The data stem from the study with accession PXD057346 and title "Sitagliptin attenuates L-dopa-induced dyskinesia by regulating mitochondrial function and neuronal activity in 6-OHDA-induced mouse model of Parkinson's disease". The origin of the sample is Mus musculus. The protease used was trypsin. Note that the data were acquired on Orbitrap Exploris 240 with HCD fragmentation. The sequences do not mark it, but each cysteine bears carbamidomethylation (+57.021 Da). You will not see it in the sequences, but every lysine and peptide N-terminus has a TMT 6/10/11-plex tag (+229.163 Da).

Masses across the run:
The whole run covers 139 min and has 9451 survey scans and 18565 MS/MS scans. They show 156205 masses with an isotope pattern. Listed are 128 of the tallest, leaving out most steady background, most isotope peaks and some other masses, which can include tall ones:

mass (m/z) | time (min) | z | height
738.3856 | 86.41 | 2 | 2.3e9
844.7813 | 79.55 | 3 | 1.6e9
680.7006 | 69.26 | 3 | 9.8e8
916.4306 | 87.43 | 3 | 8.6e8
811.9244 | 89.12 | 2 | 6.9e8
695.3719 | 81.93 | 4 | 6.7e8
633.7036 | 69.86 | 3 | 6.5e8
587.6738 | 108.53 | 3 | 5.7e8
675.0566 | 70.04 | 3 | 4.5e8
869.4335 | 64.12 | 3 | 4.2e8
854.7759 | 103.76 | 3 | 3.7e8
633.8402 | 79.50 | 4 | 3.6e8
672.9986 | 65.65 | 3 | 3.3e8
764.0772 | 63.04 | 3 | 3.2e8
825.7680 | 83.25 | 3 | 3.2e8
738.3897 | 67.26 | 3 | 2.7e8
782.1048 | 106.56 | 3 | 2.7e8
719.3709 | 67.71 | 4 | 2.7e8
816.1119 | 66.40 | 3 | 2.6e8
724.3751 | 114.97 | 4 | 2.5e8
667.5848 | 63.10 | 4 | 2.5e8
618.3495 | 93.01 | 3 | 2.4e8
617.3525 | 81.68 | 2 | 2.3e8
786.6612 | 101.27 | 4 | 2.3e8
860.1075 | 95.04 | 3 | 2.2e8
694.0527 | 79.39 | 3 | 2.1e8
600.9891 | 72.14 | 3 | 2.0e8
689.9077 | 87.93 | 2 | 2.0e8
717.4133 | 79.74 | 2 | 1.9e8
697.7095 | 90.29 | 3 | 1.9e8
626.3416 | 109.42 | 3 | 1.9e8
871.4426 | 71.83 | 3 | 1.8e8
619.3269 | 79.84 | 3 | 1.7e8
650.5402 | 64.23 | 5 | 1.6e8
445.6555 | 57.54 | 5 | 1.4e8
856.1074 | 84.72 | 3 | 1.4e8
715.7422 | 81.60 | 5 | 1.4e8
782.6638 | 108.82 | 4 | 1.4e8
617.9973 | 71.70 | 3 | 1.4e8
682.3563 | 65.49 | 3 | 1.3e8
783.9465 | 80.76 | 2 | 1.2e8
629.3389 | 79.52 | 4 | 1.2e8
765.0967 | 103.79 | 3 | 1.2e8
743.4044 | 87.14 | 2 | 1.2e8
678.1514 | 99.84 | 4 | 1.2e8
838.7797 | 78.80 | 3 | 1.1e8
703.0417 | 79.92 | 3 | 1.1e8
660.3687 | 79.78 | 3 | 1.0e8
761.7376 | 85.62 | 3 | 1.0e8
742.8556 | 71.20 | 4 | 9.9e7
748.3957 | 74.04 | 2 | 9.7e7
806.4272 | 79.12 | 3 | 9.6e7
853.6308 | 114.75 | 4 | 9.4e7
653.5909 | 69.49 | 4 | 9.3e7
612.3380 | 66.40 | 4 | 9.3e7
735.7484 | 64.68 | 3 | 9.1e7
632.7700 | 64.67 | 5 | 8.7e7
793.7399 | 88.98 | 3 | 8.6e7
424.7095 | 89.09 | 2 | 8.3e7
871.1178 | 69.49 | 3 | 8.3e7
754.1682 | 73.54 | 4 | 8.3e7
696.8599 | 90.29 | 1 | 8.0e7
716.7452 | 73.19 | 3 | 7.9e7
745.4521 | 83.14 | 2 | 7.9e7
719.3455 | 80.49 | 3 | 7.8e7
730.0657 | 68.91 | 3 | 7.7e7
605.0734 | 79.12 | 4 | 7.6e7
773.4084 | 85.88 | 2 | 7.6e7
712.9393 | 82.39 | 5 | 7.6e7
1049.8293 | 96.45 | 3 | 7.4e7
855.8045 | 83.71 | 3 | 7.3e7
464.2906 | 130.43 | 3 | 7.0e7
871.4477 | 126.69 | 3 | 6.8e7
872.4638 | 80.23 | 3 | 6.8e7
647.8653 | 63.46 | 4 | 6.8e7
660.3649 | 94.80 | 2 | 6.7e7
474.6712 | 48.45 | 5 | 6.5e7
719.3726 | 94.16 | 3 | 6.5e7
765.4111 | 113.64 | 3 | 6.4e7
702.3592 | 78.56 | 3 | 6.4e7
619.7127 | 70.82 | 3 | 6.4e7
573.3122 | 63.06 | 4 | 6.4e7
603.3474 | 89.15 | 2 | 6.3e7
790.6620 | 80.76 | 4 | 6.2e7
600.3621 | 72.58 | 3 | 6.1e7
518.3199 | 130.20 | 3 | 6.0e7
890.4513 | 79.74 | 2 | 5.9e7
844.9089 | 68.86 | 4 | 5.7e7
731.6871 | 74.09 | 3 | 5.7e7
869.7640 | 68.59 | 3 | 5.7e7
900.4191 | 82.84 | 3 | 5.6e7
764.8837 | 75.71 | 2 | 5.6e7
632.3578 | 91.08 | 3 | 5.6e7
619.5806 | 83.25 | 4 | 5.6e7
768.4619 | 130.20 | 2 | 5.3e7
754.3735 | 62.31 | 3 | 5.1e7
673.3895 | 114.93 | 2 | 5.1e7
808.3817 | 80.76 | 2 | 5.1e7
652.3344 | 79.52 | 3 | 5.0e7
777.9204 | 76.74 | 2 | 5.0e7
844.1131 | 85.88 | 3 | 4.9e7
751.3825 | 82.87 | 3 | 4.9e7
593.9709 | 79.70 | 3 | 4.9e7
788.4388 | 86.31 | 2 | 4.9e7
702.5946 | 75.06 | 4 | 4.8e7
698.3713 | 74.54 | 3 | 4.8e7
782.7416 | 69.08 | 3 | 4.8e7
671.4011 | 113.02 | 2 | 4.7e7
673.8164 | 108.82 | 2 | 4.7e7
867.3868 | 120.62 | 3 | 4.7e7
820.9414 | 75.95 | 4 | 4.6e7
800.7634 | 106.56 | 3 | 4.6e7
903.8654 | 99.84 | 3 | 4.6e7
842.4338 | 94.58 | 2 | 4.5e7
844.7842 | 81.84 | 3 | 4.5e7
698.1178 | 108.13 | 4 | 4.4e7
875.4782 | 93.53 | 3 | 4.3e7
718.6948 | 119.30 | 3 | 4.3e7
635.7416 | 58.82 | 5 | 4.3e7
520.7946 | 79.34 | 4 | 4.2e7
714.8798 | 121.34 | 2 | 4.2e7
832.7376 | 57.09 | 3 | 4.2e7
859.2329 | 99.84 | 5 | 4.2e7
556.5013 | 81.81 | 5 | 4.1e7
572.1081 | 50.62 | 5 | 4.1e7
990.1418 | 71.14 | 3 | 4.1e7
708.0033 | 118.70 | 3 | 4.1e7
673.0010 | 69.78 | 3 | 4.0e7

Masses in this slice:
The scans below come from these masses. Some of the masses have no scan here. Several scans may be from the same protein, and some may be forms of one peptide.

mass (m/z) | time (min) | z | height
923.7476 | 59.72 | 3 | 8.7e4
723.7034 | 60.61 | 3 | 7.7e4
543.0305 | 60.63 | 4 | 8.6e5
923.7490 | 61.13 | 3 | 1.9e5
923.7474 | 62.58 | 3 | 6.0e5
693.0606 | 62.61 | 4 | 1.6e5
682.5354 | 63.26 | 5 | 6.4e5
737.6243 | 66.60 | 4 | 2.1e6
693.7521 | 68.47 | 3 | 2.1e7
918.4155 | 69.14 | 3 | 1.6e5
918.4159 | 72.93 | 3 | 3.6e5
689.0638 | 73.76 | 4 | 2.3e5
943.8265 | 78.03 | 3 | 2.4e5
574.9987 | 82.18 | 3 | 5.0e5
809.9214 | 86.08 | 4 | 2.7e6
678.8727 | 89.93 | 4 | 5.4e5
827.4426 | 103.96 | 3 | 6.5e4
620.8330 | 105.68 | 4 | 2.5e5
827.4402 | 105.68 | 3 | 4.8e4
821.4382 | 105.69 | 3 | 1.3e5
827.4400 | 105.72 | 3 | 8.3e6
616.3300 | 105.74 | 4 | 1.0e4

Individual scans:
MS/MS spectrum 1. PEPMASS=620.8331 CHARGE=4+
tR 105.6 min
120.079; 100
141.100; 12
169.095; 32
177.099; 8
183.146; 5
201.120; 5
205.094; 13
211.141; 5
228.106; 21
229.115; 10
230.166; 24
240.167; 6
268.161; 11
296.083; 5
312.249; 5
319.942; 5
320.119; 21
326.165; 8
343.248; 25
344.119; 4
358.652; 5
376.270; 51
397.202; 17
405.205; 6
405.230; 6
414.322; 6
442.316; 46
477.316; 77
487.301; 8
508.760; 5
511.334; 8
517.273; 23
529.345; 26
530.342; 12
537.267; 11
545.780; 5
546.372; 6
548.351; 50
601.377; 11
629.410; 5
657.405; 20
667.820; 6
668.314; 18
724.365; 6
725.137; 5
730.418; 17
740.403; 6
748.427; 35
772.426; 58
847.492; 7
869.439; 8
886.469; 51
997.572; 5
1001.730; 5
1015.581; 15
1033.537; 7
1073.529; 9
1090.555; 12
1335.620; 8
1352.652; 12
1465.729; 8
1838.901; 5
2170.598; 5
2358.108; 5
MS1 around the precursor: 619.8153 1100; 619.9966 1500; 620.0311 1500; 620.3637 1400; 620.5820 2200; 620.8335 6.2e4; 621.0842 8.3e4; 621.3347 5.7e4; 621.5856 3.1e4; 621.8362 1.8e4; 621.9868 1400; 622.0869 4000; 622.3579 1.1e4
Peak identities: y1 +K = 376.270, y2 +T = 477.316, y3 +A = 548.351, y5 +EA = 748.427, y6 +V = 847.492, y8 +PA = 1015.581, b1 +L = 343.248, b2 +V = 442.316, b3 +S = 529.345, b4 +Q = 657.405, b5 +D = 772.426, b6 +N = 886.469, b7 +F = 1033.537, b8 +G = 1090.555, b10 +FD = 1352.652, b11 +L = 1465.729, y3-H2O = 530.342, y4-H2O = 601.377, y5-H2O = 730.418, y8-H2O = 997.572, b3-H2O = 511.334, b6-NH3 = 869.439, b8-NH3 = 1073.529, b10-NH3 = 1335.620, a2 = 414.322, a4 = 629.410, internal PA-CO = 141.100, internal PA = 169.095, internal FG-CO = 177.099, internal LP-CO = 183.146, internal DL-CO = 201.120, internal FG = 205.094, internal LP = 211.141, internal DL = 229.115, internal PAV = 268.161, internal GFD = 320.119, internal DLP = 326.165, internal DLPA = 397.202, imm. F = 120.079, intact tag = 230.166
Rank 1: LVSQDNFGFDLPAVEAATK
ID confidence: almost certain
Protein: Spectrin beta chain, non-erythrocytic 1 (Sptbn1, Q62261)

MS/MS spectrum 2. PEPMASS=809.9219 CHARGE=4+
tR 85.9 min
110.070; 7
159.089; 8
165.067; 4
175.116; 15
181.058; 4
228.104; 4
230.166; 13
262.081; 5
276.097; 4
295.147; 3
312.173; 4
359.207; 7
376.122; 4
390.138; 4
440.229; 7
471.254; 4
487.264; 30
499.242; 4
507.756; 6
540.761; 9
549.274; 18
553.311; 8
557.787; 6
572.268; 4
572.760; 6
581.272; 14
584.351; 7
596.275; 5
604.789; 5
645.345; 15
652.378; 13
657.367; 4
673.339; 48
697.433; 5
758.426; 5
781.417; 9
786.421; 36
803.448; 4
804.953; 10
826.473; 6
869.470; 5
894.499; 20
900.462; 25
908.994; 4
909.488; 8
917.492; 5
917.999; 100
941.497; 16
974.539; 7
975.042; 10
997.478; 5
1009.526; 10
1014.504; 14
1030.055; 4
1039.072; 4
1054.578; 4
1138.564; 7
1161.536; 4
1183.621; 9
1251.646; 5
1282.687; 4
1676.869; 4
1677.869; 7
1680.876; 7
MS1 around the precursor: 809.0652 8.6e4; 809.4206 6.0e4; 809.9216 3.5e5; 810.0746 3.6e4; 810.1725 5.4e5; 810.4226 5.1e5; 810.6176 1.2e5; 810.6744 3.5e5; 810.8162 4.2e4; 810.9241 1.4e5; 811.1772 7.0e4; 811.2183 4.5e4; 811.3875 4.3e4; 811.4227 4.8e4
Peak identities: y1 +R = 175.116, y2 +H = 312.173, y3 +Q = 440.229, y4 +I = 553.311, y5 +V = 652.378, y6 +E = 781.417, y7 +L = 894.499, y8 +D = 1009.526, y9 +E = 1138.564, y10 +L = 1251.646, y11^2 +K = 804.953, y12^2 +E = 869.470, y13^2 +P = 917.999, y14^2 +I = 974.539, b1 +E = 359.207, b2 +Q = 487.264, b3 +W = 673.339, b4 +L = 786.421, b5 +N = 900.462, b6 +N = 1014.504, b7 +M[Oxidation] = 1161.536, y2-NH3 = 295.147, y13-H2O^2 = 908.994, y13-NH3^2 = 909.488, y15-NH3^2 = 1030.055, b6-NH3 = 997.478, a3 = 645.345, a4 = 758.426, internal NM[Oxidation] = 262.081, internal M[Oxidation]Q = 276.097, internal NNM[Oxidation] = 376.122, internal NM[Oxidation]Q = 390.138, internal PEK = 584.351, internal IPEK = 697.433, internal PEKLE = 826.473, internal PEKLED = 941.497, imm. H = 110.070, imm. W = 159.089, intact tag = 230.166, y14^2+i = 975.042
Rank 1: EQWLNNM[Oxidation]QIPEKLEDLEVIQHR
ID confidence: almost certain
Protein: Spectrin beta chain, non-erythrocytic 1 (Sptbn1, Q62261)

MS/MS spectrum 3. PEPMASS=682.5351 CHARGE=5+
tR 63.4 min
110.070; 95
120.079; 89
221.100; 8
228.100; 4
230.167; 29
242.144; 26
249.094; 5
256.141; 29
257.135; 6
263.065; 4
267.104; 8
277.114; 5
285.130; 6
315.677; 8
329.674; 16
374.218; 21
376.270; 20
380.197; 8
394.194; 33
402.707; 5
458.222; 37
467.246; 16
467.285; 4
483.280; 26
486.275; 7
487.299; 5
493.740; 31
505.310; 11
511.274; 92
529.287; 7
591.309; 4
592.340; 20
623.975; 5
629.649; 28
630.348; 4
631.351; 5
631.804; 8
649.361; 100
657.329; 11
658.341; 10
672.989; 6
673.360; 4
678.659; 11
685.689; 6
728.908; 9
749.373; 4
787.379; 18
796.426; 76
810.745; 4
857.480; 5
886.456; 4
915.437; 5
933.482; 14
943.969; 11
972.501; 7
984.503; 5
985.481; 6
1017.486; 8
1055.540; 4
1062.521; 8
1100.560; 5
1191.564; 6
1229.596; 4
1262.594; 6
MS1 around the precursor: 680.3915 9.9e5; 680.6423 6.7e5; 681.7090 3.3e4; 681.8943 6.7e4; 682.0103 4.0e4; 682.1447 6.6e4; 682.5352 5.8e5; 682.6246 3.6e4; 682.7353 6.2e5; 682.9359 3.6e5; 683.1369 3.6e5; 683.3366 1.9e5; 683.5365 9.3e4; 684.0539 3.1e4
Peak identities: y1 +K = 376.270, y2 +E = 505.310, y3 +S = 592.340, y4 +G = 649.361, y5 +F = 796.426, y6 +H = 933.482, y6^2 = 467.246, y7 +E = 1062.521, y8 +E = 1191.564, y9 +A = 1262.594, y9^2 = 631.804, b2 +SG = 374.218, b3 +H = 511.274, b3^2 = 256.141, b4 +F = 658.341, b4^2 = 329.674, b5 +E = 787.379, b5^2 = 394.194, b6 +Q = 915.437, b6^2 = 458.222, b7^2 +A = 493.740, b9^2 +IK = 728.908, b9^3 = 486.275, b10^3 +E = 529.287, b12^2 +GE = 886.456, b12^3 = 591.309, b13^2 +D = 943.969, b13^3 = 629.649, b14^2 +M[Oxidation] = 1017.486, b14^3 = 678.659, y2-H2O = 487.299, y4-H2O = 631.351, a3 = 483.280, a4 = 630.348, internal EH-H2O = 249.094, internal HF-CO = 257.135, internal DM[Oxidation] = 263.065, internal EH = 267.104, internal FE = 277.114, internal HF = 285.130, internal KEGE = 673.360, imm. H = 110.070, imm. F = 120.079, intact tag = 230.167
Rank 1: SGHFEQAIKEGEDM[Oxidation]IAEEHFGSEK
ID confidence: almost certain
Protein: Spectrin beta chain, non-erythrocytic 1 (Sptbn1, Q62261)

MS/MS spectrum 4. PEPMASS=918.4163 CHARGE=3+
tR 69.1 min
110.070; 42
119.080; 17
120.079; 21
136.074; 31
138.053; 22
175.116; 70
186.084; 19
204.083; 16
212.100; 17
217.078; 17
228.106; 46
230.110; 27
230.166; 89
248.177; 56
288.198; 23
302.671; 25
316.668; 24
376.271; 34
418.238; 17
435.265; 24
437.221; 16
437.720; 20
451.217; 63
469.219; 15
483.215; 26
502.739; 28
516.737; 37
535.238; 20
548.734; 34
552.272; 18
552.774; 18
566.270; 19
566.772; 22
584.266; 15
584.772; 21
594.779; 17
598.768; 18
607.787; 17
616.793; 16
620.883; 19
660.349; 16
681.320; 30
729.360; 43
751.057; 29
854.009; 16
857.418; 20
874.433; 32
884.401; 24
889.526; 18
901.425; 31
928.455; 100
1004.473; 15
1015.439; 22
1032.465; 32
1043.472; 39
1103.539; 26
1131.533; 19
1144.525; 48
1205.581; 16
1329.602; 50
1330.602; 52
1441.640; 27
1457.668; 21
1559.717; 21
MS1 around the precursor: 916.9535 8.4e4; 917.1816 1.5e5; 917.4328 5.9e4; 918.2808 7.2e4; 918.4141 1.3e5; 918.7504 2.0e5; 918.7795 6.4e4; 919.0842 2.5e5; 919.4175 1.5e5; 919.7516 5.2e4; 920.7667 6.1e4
Peak identities: y1 +R = 175.116, y2 +L = 288.198, y3 +F = 435.265, y5 +YM = 729.360, y6 +Q = 857.418, y7 +A = 928.455, y8 +D = 1043.472, y9 +T = 1144.525, y11 +GQ = 1329.602, y12 +Q = 1457.668, b3^2 +MRD = 316.668, b6^2 +M[Oxidation]GE = 483.215, b7^2 +M = 548.734, y3-NH3 = 418.238, b6-CH4SO = 901.425, b7-CH4SO = 1032.465, b8-CH4SO = 1131.533, imm. F = 120.079, imm. Y = 136.074, intact tag = 230.166, y11+i = 1330.602
Rank 1: MRDM[Oxidation]GEMVTQGQTDAQYMFLR
ID confidence: more likely than not
Other possibilities: M[Oxidation]RDMGEMVTQGQTDAQYMFLR (less likely); MRDMGEM[Oxidation]VTQGQTDAQYMFLR (less likely)
Positional isomers that this scan does not fully resolve.
Protein: Spectrin beta chain, non-erythrocytic 1 (Sptbn1, Q62261)

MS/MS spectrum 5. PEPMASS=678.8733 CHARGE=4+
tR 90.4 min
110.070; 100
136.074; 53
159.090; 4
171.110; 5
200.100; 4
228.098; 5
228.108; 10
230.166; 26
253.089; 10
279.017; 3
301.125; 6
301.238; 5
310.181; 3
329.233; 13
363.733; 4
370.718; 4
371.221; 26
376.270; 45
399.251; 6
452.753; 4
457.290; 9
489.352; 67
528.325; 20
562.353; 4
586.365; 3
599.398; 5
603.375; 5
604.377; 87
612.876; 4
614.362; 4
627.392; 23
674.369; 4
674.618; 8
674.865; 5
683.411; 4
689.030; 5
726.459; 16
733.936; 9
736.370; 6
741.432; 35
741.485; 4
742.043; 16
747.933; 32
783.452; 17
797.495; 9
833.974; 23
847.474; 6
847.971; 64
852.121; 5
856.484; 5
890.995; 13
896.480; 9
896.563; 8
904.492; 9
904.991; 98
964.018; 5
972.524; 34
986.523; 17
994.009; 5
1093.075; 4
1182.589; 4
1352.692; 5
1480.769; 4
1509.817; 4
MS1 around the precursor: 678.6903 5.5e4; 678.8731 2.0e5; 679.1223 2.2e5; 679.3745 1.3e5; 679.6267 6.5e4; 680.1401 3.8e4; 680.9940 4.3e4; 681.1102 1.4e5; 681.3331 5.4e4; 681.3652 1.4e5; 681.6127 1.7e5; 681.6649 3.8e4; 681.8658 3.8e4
Peak identities: y1 +K = 376.270, y2 +I = 489.352, y3 +D = 604.377, y4 +H = 741.432, y4^2 = 371.221, y5 +Y = 904.492, y5^2 = 452.753, y15^2 = 994.009, y17^2 +VV = 1093.075, b1 +V = 329.233, b2 +Q = 457.290, b3 +A = 528.325, b4 +V = 627.392, b5 +V = 726.459, b6 +A = 797.495, b7 +V = 896.563, b9^2 +AR = 562.353, b11^2 +EL = 683.411, b12^2 +E = 747.933, b13^2 +A = 783.452, b14^2 +E = 847.971, b15^2 +N = 904.991, b16^2 +Y = 986.523, b18^3 +HD = 742.043, y3-H2O = 586.365, b15-NH3^2 = 896.480, a1 = 301.238, a4 = 599.398, prec-H2O^4 = 674.369, prec-NH3^4 = 674.618, internal AV = 171.110, internal QA = 200.100, internal HD = 253.089, internal YH = 301.125, imm. H = 110.070, imm. Y = 136.074, intact tag = 230.166, prec-NH3^4+i = 674.865
Rank 1: VQAVVAVARELEAENYHDIK
ID confidence: almost certain
Protein: Spectrin beta chain, non-erythrocytic 1 (Sptbn1, Q62261)

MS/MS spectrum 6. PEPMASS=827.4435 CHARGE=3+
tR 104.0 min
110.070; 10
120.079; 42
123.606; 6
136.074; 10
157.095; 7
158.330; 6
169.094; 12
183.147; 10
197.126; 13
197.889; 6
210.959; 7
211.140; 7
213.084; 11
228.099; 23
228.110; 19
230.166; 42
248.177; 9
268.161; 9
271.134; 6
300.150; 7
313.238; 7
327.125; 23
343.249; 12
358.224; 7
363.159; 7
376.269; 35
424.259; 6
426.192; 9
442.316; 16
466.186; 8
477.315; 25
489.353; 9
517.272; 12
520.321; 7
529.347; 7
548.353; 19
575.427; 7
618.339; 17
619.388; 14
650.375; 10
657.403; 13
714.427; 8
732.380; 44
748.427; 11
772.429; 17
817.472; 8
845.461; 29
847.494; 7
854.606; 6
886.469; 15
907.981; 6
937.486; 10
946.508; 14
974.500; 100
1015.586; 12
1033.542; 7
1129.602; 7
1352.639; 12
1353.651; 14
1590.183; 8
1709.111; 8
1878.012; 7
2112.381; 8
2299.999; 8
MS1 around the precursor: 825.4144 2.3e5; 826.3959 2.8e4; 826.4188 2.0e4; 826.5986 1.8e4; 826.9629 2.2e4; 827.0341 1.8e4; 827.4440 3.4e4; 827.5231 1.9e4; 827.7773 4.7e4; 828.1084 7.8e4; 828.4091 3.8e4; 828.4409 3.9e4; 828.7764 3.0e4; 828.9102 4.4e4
The same neutral mass as scan 1, in a different charge state, but 2 min earlier. The peaks in common include scan 1's b7, b10, y1, y2, y3, y5, y6 and y8.
Peak identities: y1 +K = 376.269, y2 +T = 477.315, y3 +A = 548.353, y4 +A = 619.388, y5 +E = 748.427, y6 +V = 847.494, y8 +PA = 1015.586, b1 +L = 343.249, b2 +V = 442.316, b3 +S = 529.347, b4 +Q = 657.403, b5 +D = 772.429, b6 +N = 886.469, b7 +F = 1033.542, b10 +GFD = 1352.639, internal PAV = 268.161, internal AVE = 300.150, imm. F = 120.079, intact tag = 230.166, b10+i = 1353.651
Rank 1: LVSQDNFGFDLPAVEAATK
ID confidence: almost certain
Protein: Spectrin beta chain, non-erythrocytic 1 (Sptbn1, Q62261)

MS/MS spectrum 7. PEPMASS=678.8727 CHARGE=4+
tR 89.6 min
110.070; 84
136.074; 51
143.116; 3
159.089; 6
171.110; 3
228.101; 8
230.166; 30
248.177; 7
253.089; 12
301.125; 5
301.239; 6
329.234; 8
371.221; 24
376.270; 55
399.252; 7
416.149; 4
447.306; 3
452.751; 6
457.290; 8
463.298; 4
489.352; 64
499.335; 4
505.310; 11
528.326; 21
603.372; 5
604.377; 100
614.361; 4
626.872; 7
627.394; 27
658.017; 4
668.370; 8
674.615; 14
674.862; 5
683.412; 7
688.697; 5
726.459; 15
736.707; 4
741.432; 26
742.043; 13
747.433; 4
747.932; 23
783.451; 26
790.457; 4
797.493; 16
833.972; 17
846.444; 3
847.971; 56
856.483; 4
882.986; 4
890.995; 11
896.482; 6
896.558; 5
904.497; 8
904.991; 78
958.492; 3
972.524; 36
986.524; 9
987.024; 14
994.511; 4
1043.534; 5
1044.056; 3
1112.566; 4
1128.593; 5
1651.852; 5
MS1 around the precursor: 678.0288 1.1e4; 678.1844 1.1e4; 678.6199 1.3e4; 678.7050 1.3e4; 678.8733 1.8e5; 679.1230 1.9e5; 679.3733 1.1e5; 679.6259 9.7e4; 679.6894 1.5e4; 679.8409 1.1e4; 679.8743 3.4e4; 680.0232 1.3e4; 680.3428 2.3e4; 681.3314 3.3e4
The same precursor as scan 5. Shared peaks include that scan's b18^3, y1, y2, y3, y4, y4^2, y5 and y5^2.
Peak identities: y1 +K = 376.270, y2 +I = 489.352, y3 +D = 604.377, y4 +H = 741.432, y4^2 = 371.221, y5 +Y = 904.497, y5^2 = 452.751, y14^2 = 958.492, y16^2 +VA = 1043.534, y18^2 +AV = 1128.593, b1 +V = 329.234, b2 +Q = 457.290, b3 +A = 528.326, b4 +V = 627.394, b5 +V = 726.459, b6 +A = 797.493, b7 +V = 896.558, b10^2 +ARE = 626.872, b11^2 +L = 683.412, b12^2 +E = 747.932, b13^2 +A = 783.451, b14^2 +E = 847.971, b15^2 +N = 904.991, b16^2 +Y = 986.524, b18^2 +HD = 1112.566, b18^3 = 742.043, b15-NH3^2 = 896.482, a1 = 301.239, prec-NH3^4 = 674.615, internal AV-CO = 143.116, internal AV = 171.110, internal HD = 253.089, internal YH = 301.125, internal YHD = 416.149, imm. H = 110.070, imm. Y = 136.074, intact tag = 230.166, prec-NH3^4+i = 674.862, b16^2+i = 987.024
Rank 1: VQAVVAVARELEAENYHDIK
ID confidence: almost certain
Protein: Spectrin beta chain, non-erythrocytic 1 (Sptbn1, Q62261)

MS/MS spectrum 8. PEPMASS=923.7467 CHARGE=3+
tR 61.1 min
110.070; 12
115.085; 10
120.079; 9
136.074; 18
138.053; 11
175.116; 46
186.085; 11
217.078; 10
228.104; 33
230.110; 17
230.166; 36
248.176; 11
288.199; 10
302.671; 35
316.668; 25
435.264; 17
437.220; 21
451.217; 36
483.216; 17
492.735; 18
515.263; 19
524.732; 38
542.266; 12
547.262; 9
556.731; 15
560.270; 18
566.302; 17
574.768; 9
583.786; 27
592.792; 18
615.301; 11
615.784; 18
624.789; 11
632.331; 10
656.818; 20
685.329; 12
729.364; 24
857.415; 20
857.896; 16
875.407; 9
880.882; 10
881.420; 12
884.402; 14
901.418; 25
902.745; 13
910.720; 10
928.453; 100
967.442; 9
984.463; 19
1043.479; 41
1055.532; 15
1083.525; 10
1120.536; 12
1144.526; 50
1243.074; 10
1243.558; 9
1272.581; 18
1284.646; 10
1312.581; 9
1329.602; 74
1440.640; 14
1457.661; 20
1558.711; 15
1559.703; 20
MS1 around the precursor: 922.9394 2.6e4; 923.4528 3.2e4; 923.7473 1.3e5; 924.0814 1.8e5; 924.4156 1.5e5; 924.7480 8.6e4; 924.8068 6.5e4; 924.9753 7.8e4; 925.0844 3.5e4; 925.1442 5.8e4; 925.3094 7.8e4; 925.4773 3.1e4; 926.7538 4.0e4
Peak identities: y1 +R = 175.116, y2 +L = 288.199, y3 +F = 435.264, y4 +M = 566.302, y5 +Y = 729.364, y6 +Q = 857.415, y7 +A = 928.453, y8 +D = 1043.479, y9 +T = 1144.526, y10 +Q = 1272.581, y11 +G = 1329.602, y12 +Q = 1457.661, y13 +T = 1558.711, b3 +MRD = 632.331, b3^2 = 316.668, b6^2 +M[Oxidation]GE = 483.216, b7^2 +M[Oxidation] = 556.731, b9 +VT = 1312.581, b10 +Q = 1440.640, b3-NH3 = 615.301, internal QG = 186.085, internal TD = 217.078, internal TQ = 230.110, imm. F = 120.079, imm. Y = 136.074, intact tag = 230.166, y13+i = 1559.703
Rank 1: MRDM[Oxidation]GEM[Oxidation]VTQGQTDAQYMFLR
ID confidence: almost certain
Protein: Spectrin beta chain, non-erythrocytic 1 (Sptbn1, Q62261)

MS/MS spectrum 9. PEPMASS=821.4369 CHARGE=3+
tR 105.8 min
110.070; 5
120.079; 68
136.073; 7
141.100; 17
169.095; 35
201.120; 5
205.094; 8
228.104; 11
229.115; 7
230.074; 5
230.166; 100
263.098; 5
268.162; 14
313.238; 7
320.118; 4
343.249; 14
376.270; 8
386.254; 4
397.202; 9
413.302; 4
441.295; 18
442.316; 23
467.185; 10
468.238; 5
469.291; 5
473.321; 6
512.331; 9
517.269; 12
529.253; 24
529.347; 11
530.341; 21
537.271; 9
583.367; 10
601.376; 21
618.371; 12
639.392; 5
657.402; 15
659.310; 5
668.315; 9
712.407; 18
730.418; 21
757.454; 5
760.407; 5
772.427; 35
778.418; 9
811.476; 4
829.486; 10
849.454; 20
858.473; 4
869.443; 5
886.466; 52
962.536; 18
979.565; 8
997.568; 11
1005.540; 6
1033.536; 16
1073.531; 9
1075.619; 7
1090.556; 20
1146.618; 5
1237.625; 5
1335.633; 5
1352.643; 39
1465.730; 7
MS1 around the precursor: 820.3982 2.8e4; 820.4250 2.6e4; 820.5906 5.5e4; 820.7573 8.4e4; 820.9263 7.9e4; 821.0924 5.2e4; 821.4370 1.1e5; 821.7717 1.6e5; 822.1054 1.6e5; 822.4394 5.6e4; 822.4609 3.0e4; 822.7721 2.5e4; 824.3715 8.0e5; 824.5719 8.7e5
Relative to scan 1, this peptide measures about 18.01 Da lighter. Recurring here: that scan's b4, b5, b6, b7, b8, b10, b11 and y1. Shifted by that mass: scan 1's y3 to 530.341, y5 to 730.418, y6 to 829.486, y8 to 997.568.
Peak identities: y1 +K = 376.270, y3 +AT[Dehydrated] = 530.341, y4 +A = 601.376, y5 +E = 730.418, y6 +V = 829.486, y8 +PA = 997.568, b1 +L = 343.249, b2 +V = 442.316, b3 +S = 529.347, b4 +Q = 657.402, b5 +D = 772.427, b6 +N = 886.466, b7 +F = 1033.536, b8 +G = 1090.556, b9 +F = 1237.625, b10 +D = 1352.643, b11 +L = 1465.730, y2-H2O = 441.295, y3-H2O = 512.331, y4-H2O = 583.367, y5-H2O = 712.407, y6-H2O = 811.476, y8-H2O = 979.565, b4-H2O = 639.392, b6-NH3 = 869.443, b8-NH3 = 1073.531, b10-NH3 = 1335.633, a6 = 858.473, a7 = 1005.540, internal PA-CO = 141.100, internal PA = 169.095, internal DL-CO = 201.120, internal FG = 205.094, internal DL = 229.115, internal DN = 230.074, internal FD = 263.098, internal PAV = 268.162, internal GFD = 320.118, internal DLPA = 397.202, internal FGFD = 467.185, internal PAVEA = 468.238, imm. F = 120.079, intact tag = 230.166
Rank 1: LVSQDNFGFDLPAVEAAT[Dehydrated]K
ID confidence: highly likely
Protein: Spectrin beta chain, non-erythrocytic 1 (Sptbn1, Q62261)

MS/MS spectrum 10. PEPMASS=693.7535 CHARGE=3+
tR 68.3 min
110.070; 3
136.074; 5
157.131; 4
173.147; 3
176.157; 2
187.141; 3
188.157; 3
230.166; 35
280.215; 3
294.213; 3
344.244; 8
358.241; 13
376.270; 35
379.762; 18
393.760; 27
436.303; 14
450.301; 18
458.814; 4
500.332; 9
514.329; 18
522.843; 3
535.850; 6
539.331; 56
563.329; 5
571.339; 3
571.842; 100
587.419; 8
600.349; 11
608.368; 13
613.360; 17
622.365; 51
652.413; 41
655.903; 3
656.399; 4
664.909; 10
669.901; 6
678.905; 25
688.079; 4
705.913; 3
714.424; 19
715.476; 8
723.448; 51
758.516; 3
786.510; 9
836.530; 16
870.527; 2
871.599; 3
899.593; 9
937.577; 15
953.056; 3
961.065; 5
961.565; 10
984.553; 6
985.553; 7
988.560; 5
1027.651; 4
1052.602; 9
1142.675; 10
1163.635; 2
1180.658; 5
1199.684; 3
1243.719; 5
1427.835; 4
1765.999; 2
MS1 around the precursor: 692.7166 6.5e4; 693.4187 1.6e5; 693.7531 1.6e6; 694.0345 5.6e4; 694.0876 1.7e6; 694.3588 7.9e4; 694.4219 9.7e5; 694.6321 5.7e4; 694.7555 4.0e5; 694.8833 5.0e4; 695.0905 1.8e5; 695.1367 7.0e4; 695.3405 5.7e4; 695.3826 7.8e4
Peak identities: y1 +K = 376.270, y2 +Y = 539.331, y3 +L = 652.413, y4 +A = 723.448, y5 +L = 836.530, y6 +T = 937.577, y7 +D = 1052.602, y8 +Q = 1180.658, b1 +K = 587.419, b1^2 = 294.213, b2 +Q = 715.476, b2^2 = 358.241, b3 +A = 786.510, b3^2 = 393.760, b4 +L = 899.593, b4^2 = 450.301, b5 +Q = 1027.651, b5^2 = 514.329, b6 +D = 1142.675, b6^2 = 571.842, b7 +T = 1243.719, b7^2 = 622.365, b8^2 +L = 678.905, b9 +A = 1427.835, b9^2 = 714.424, y8-NH3 = 1163.635, b6-NH3^2 = 563.329, b7-H2O^2 = 613.360, b8-H2O^2 = 669.901, b9-NH3^2 = 705.913, a3 = 758.516, a4 = 871.599, prec-NH3^3 = 688.079, imm. Y = 136.074, intact tag = 230.166
Rank 1: KQALQDTLALYK
ID confidence: almost certain
Protein: Spectrin beta chain, non-erythrocytic 1 (Sptbn1, Q62261)

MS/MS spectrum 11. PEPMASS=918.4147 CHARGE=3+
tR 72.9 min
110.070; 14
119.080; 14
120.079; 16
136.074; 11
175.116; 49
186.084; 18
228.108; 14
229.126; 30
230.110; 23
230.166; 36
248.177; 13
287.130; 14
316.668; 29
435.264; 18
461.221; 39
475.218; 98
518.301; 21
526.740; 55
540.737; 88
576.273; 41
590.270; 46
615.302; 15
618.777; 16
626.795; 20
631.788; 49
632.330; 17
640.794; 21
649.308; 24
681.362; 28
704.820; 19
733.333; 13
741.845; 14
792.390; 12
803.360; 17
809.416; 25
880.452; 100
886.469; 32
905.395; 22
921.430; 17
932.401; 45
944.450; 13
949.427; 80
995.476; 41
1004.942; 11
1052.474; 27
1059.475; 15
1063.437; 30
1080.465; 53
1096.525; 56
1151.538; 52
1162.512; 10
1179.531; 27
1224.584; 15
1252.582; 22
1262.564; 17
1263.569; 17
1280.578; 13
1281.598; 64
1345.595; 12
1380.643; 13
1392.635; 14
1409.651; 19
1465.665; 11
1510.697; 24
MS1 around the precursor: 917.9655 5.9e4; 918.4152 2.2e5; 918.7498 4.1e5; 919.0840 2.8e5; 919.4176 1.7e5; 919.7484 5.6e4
Compared with scan 8, the neutral mass is about 16.00 Da lighter. Shared peaks include that scan's b3, b3^2, y1 and y3. Shifted by that mass, divided by the ion's charge: scan 8's b6^2 to 475.218.
Peak identities: y1 +R = 175.116, y3 +FL = 435.264, y7 = 944.450, y8 +D = 1059.475, y11 +GQT = 1345.595, b3 +MRD = 632.330, b3^2 = 316.668, b6 +MGE = 949.427, b6^2 = 475.218, b7 +M = 1080.465, b7^2 = 540.737, b8 +V = 1179.531, b8^2 = 590.270, b9 +T = 1280.578, b9^2 = 640.794, b10^2 +Q = 704.820, b11 +G = 1465.665, b11^2 = 733.333, b14^2 +QTD = 905.395, b16^2 +AQ = 1004.942, y4-CH4SO = 518.301, y5-CH4SO = 681.362, y6-CH4SO = 809.416, y7-CH4SO = 880.452, y8-CH4SO = 995.476, y9-CH4SO = 1096.525, y10-CH4SO = 1224.584, y11-CH4SO = 1281.598, y12-CH4SO = 1409.651, y13-CH4SO = 1510.697, b3-NH3 = 615.302, b5-NH3 = 803.360, b6-NH3 = 932.401, b7-NH3 = 1063.437, b8-NH3 = 1162.512, b9-H2O = 1262.564, b9-H2O^2 = 631.788, a6 = 921.430, a7 = 1052.474, a8 = 1151.538, a9 = 1252.582, internal QG = 186.084, internal TQ = 230.110, internal TQG = 287.130, imm. F = 120.079, imm. Y = 136.074, intact tag = 230.166, b9-H2O+i = 1263.569
Rank 1: MRDMGEMVTQGQTDAQYM[Oxidation]FLR
ID confidence: almost certain
Protein: Spectrin beta chain, non-erythrocytic 1 (Sptbn1, Q62261)

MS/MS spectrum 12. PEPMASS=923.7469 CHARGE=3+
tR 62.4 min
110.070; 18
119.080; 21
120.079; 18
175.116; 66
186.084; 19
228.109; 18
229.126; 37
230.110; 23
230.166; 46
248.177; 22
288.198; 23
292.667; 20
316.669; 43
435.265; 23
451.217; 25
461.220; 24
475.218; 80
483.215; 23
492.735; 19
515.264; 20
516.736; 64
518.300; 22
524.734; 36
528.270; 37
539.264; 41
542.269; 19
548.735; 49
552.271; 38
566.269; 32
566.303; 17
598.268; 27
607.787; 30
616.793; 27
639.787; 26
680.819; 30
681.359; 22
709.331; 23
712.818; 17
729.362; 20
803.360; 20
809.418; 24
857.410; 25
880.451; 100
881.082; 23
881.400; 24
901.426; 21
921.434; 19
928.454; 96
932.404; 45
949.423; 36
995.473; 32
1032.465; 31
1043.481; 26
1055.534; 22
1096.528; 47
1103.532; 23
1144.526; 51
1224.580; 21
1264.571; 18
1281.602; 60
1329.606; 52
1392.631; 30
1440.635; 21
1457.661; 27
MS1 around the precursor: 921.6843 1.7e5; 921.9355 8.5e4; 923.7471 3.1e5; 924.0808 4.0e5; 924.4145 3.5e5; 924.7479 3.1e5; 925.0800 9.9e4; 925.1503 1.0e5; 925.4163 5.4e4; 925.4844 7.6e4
The same precursor as scan 8. Recurring here: that scan's y3, y4, y5, y7, y8, y9, y11 and y12.
Peak identities: y1 +R = 175.116, y2 +L = 288.198, y3 +F = 435.265, y4 +M = 566.303, y5 +Y = 729.362, y7 +AQ = 928.454, y8 +D = 1043.481, y9 +T = 1144.526, y11 +GQ = 1329.606, y12 +Q = 1457.661, b3^2 +MRD = 316.669, b6^2 +M[Oxidation]GE = 483.215, b10 = 1440.635, b6-CH4SO = 901.426, imm. F = 120.079, intact tag = 230.166
Rank 1: MRDM[Oxidation]GEM[Oxidation]VTQGQTDAQYMFLR
ID confidence: highly likely
Protein: Spectrin beta chain, non-erythrocytic 1 (Sptbn1, Q62261)

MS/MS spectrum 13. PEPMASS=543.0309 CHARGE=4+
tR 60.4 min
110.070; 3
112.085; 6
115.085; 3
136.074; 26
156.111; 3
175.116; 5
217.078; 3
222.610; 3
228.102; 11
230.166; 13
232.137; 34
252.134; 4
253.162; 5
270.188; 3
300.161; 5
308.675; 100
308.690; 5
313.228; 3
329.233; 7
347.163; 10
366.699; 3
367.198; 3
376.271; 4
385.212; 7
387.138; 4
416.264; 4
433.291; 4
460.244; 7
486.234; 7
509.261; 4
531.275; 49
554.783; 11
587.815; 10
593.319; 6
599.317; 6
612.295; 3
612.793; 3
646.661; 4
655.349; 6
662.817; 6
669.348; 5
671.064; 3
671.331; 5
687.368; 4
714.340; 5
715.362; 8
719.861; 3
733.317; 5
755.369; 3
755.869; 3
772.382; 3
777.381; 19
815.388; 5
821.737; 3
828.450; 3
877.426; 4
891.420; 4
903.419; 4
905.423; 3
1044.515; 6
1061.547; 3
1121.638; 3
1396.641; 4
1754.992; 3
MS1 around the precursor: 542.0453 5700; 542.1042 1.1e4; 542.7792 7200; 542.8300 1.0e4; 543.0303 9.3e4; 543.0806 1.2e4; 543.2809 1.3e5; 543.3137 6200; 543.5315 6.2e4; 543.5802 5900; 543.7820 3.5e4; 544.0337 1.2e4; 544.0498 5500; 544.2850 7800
Peak identities: y1 +R = 175.116, y2 +G = 232.137, y3 +D = 347.163, y4^2 +R = 252.134, y5^2 +L = 308.675, y9^2 = 554.783, y10^2 +D = 612.295, y11^2 +T = 662.817, y14^2 +CRI = 877.426, b1 +V = 329.233, b2 +S = 416.264, b4^2 +CR = 366.699, b7 +ITD = 1061.547, b7^2 = 531.275, b8^2 +L = 587.815, b9^2 +Y = 669.348, b11^2 +TD = 777.381, b14^3 +LRD = 646.661, y4-NH3 = 486.234, y5-NH3 = 599.317, y5-NH3^2 = 300.161, y6-NH3 = 714.340, y7-NH3 = 815.388, b4-NH3 = 715.362, b5-NH3 = 828.450, b7-NH3 = 1044.515, internal TD = 217.078, internal RI = 270.188, internal DLR = 385.212, imm. R-NH3 = 112.085, imm. Y = 136.074, intact tag = 230.166, y10^2+i = 612.793
Rank 1: VSCRITDLYTDLRDGR
ID confidence: almost certain
Protein: Spectrin beta chain, non-erythrocytic 1 (Sptbn1, Q62261)

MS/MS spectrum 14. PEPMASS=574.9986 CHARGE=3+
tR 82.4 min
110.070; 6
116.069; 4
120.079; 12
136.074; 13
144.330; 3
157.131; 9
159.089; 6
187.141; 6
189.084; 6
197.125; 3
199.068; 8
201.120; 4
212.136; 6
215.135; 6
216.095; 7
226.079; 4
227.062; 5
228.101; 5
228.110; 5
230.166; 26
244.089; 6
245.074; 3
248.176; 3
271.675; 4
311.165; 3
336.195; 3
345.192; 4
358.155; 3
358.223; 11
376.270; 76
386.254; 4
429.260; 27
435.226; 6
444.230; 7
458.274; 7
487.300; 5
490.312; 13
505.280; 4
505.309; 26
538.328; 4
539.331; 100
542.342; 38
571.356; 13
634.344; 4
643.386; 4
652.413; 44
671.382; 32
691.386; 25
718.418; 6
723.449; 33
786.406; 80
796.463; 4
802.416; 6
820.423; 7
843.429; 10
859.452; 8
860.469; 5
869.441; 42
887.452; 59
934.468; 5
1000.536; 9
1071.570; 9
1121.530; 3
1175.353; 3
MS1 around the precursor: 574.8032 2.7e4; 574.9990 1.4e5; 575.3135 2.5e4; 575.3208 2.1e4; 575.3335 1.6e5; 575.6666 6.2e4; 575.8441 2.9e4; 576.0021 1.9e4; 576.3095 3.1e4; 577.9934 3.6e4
Against scan 10, this peptide measures about 356.26 Da lighter. Shared peaks include that scan's y1, y2, y3 and y4. Shifted by that mass: that scan's b5 to 671.382 (b4 here), b6 to 786.406 (b5 here), b7 to 887.452 (b6 here), b9 to 1071.570 (b8 here).
Peak identities: y1 +K = 376.270, y2 +Y = 539.331, y3 +L = 652.413, y4 +A = 723.449, b1 +Q = 358.223, b2 +A = 429.260, b3 +L = 542.342, b4 +Q[Deamidated] = 671.382, b5 +D = 786.406, b6 +T = 887.452, b7 +L = 1000.536, b8 +A = 1071.570, b6-H2O = 869.441, a4 = 643.386, internal TL-CO = 187.141, internal TL-H2O = 197.125, internal TL = 215.135, internal Q[Deamidated]D = 245.074, internal LQ[Deamidated]D = 358.155, imm. Y = 136.074, intact tag = 230.166
Rank 1: QALQ[Deamidated]DTLALYK
ID confidence: almost certain
Protein: Spectrin beta chain, non-erythrocytic 1 (Sptbn1, Q62261)

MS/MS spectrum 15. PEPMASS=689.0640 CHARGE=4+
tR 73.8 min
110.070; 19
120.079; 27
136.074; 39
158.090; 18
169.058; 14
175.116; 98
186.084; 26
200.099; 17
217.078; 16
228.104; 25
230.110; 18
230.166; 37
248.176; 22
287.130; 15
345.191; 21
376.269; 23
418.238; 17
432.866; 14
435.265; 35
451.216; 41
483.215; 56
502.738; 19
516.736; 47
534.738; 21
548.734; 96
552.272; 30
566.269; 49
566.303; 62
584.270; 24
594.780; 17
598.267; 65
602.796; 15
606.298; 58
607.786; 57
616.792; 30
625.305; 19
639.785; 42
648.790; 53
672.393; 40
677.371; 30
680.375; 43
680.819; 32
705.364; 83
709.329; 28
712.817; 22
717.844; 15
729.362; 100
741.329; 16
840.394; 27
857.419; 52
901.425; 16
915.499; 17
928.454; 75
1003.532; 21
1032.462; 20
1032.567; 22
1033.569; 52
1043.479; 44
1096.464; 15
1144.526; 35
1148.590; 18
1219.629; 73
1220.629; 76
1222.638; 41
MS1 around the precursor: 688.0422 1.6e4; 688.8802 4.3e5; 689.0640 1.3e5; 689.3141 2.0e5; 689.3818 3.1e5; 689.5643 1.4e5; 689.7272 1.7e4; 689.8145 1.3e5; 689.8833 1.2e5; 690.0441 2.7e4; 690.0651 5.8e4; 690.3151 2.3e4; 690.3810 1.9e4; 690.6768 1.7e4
Compared with scan 8, the neutral mass is about 15.99 Da lighter. Shared peaks include that scan's y1, y3, y4, y5, y6, y7, y8 and y9. Moved by the same mass, divided by the ion's charge: scan 8's b7^2 to 548.734.
Peak identities: y1 +R = 175.116, y3 +FL = 435.265, y4 +M = 566.303, y5 +Y = 729.362, y6 +Q = 857.419, y7 +A = 928.454, y8 +D = 1043.479, y9 +T = 1144.526, b6^2 = 483.215, b7 +M = 1096.464, b7^2 = 548.734, b8^2 +V = 598.267, b9^2 +T = 648.790, b10^2 +Q = 712.817, b11^2 +G = 741.329, y1-NH3 = 158.090, y3-NH3 = 418.238, y6-NH3 = 840.394, b6-CH4SO = 901.425, b7-CH4SO = 1032.462, b9-H2O^2 = 639.785, internal QG = 186.084, internal AQ = 200.099, internal TD = 217.078, internal TQ = 230.110, internal TQG = 287.130, imm. F = 120.079, imm. Y = 136.074, intact tag = 230.166
Rank 1: MRDM[Oxidation]GEMVTQGQTDAQYMFLR
ID confidence: about even
Other possibilities: M[Oxidation]RDMGEMVTQGQTDAQYMFLR (about even)
Positional isomers that this scan does not fully resolve.
Protein: Spectrin beta chain, non-erythrocytic 1 (Sptbn1, Q62261)
Likely interfering peptide: DFNVPLSISR, charge 2, m/z 688.88; its peaks: b3 = 606.298, y6 = 672.393, b4 = 705.364, b6 = 915.499, y9 = 1032.567

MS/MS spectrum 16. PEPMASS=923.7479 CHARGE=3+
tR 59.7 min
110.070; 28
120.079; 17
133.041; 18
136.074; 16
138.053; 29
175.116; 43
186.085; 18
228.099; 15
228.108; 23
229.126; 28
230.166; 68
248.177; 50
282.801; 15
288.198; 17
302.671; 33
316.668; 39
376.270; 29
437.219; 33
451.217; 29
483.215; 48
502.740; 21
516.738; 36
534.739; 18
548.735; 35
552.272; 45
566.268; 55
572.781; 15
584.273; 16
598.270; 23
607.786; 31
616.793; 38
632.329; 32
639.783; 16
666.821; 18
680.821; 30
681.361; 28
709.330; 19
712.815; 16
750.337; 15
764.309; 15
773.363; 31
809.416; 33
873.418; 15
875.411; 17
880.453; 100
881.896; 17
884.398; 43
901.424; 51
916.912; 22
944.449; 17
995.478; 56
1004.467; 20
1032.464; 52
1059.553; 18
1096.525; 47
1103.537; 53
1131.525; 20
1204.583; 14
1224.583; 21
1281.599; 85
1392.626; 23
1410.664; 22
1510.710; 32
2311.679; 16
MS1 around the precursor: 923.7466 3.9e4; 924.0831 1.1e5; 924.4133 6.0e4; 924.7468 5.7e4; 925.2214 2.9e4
The same precursor as scan 12, but 3 min earlier. A modification may sit on another residue here, which would move the fragments between the two sites. Shared peaks include that scan's b3^2, b6^2, y1 and y2.
Peak identities: y1 +R = 175.116, y2 +L = 288.198, y6 = 873.418, y7 +A = 944.449, b3 +MRD = 632.329, b3^2 = 316.668, b6^2 +M[Oxidation]GE = 483.215, b7^2 +M = 548.735, b8^2 +V = 598.270, b10^2 +TQ = 712.815, y5-CH4SO = 681.361, y6-CH4SO = 809.416, y7-CH4SO = 880.453, y8-CH4SO = 995.478, y9-CH4SO = 1096.525, y10-CH4SO = 1224.583, y11-CH4SO = 1281.599, y13-CH4SO = 1510.710, b6-CH4SO = 901.424, b7-CH4SO = 1032.464, b8-CH4SO = 1131.525, b9-H2O^2 = 639.783, imm. F = 120.079, imm. Y = 136.074, intact tag = 230.166
Rank 1: MRDM[Oxidation]GEMVTQGQTDAQYM[Oxidation]FLR
ID confidence: highly likely
Protein: Spectrin beta chain, non-erythrocytic 1 (Sptbn1, Q62261)

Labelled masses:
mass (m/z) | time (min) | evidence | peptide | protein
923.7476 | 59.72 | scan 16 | MRDM[Oxidation]GEMVTQGQTDAQYM[Oxidation]FLR | Sptbn1
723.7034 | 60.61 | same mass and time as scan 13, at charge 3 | VSCRITDLYTDLRDGR | Sptbn1
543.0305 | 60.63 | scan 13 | VSCRITDLYTDLRDGR | Sptbn1
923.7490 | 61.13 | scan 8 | MRDM[Oxidation]GEM[Oxidation]VTQGQTDAQYMFLR | Sptbn1
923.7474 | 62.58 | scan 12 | MRDM[Oxidation]GEM[Oxidation]VTQGQTDAQYMFLR | Sptbn1
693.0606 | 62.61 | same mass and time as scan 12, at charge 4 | MRDM[Oxidation]GEM[Oxidation]VTQGQTDAQYMFLR | Sptbn1
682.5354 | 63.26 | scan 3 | SGHFEQAIKEGEDM[Oxidation]IAEEHFGSEK | Sptbn1
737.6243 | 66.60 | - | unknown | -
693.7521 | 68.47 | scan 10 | KQALQDTLALYK | Sptbn1
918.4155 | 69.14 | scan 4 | MRDM[Oxidation]GEMVTQGQTDAQYMFLR (site uncertain) | Sptbn1
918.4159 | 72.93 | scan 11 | MRDMGEMVTQGQTDAQYM[Oxidation]FLR | Sptbn1
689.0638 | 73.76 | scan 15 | MRDM[Oxidation]GEMVTQGQTDAQYMFLR (site uncertain) | Sptbn1
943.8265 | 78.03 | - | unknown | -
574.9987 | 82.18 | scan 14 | QALQ[Deamidated]DTLALYK | Sptbn1
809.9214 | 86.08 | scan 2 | EQWLNNM[Oxidation]QIPEKLEDLEVIQHR | Sptbn1
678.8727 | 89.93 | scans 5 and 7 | VQAVVAVARELEAENYHDIK | Sptbn1
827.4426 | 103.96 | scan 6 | LVSQDNFGFDLPAVEAATK | Sptbn1
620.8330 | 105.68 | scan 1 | LVSQDNFGFDLPAVEAATK | Sptbn1
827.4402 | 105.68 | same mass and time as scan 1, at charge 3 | LVSQDNFGFDLPAVEAATK | Sptbn1
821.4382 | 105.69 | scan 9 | LVSQDNFGFDLPAVEAAT[Dehydrated]K | Sptbn1
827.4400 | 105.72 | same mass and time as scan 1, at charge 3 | LVSQDNFGFDLPAVEAATK | Sptbn1
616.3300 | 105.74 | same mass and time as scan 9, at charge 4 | LVSQDNFGFDLPAVEAAT[Dehydrated]K | Sptbn1

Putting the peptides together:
- Scans 1, 2, 3, 4, 5, 6, 7, 8, 9, 10, 11, 12, 13, 14, 15 and 16: 8 peptides of Spectrin beta chain, non-erythrocytic 1 (Sptbn1, Q62261). These scans cover residues 71-86, 444-462, 478-497, 691-714, 842-853, 869-890 and 1121-1141 of its 2363 residues.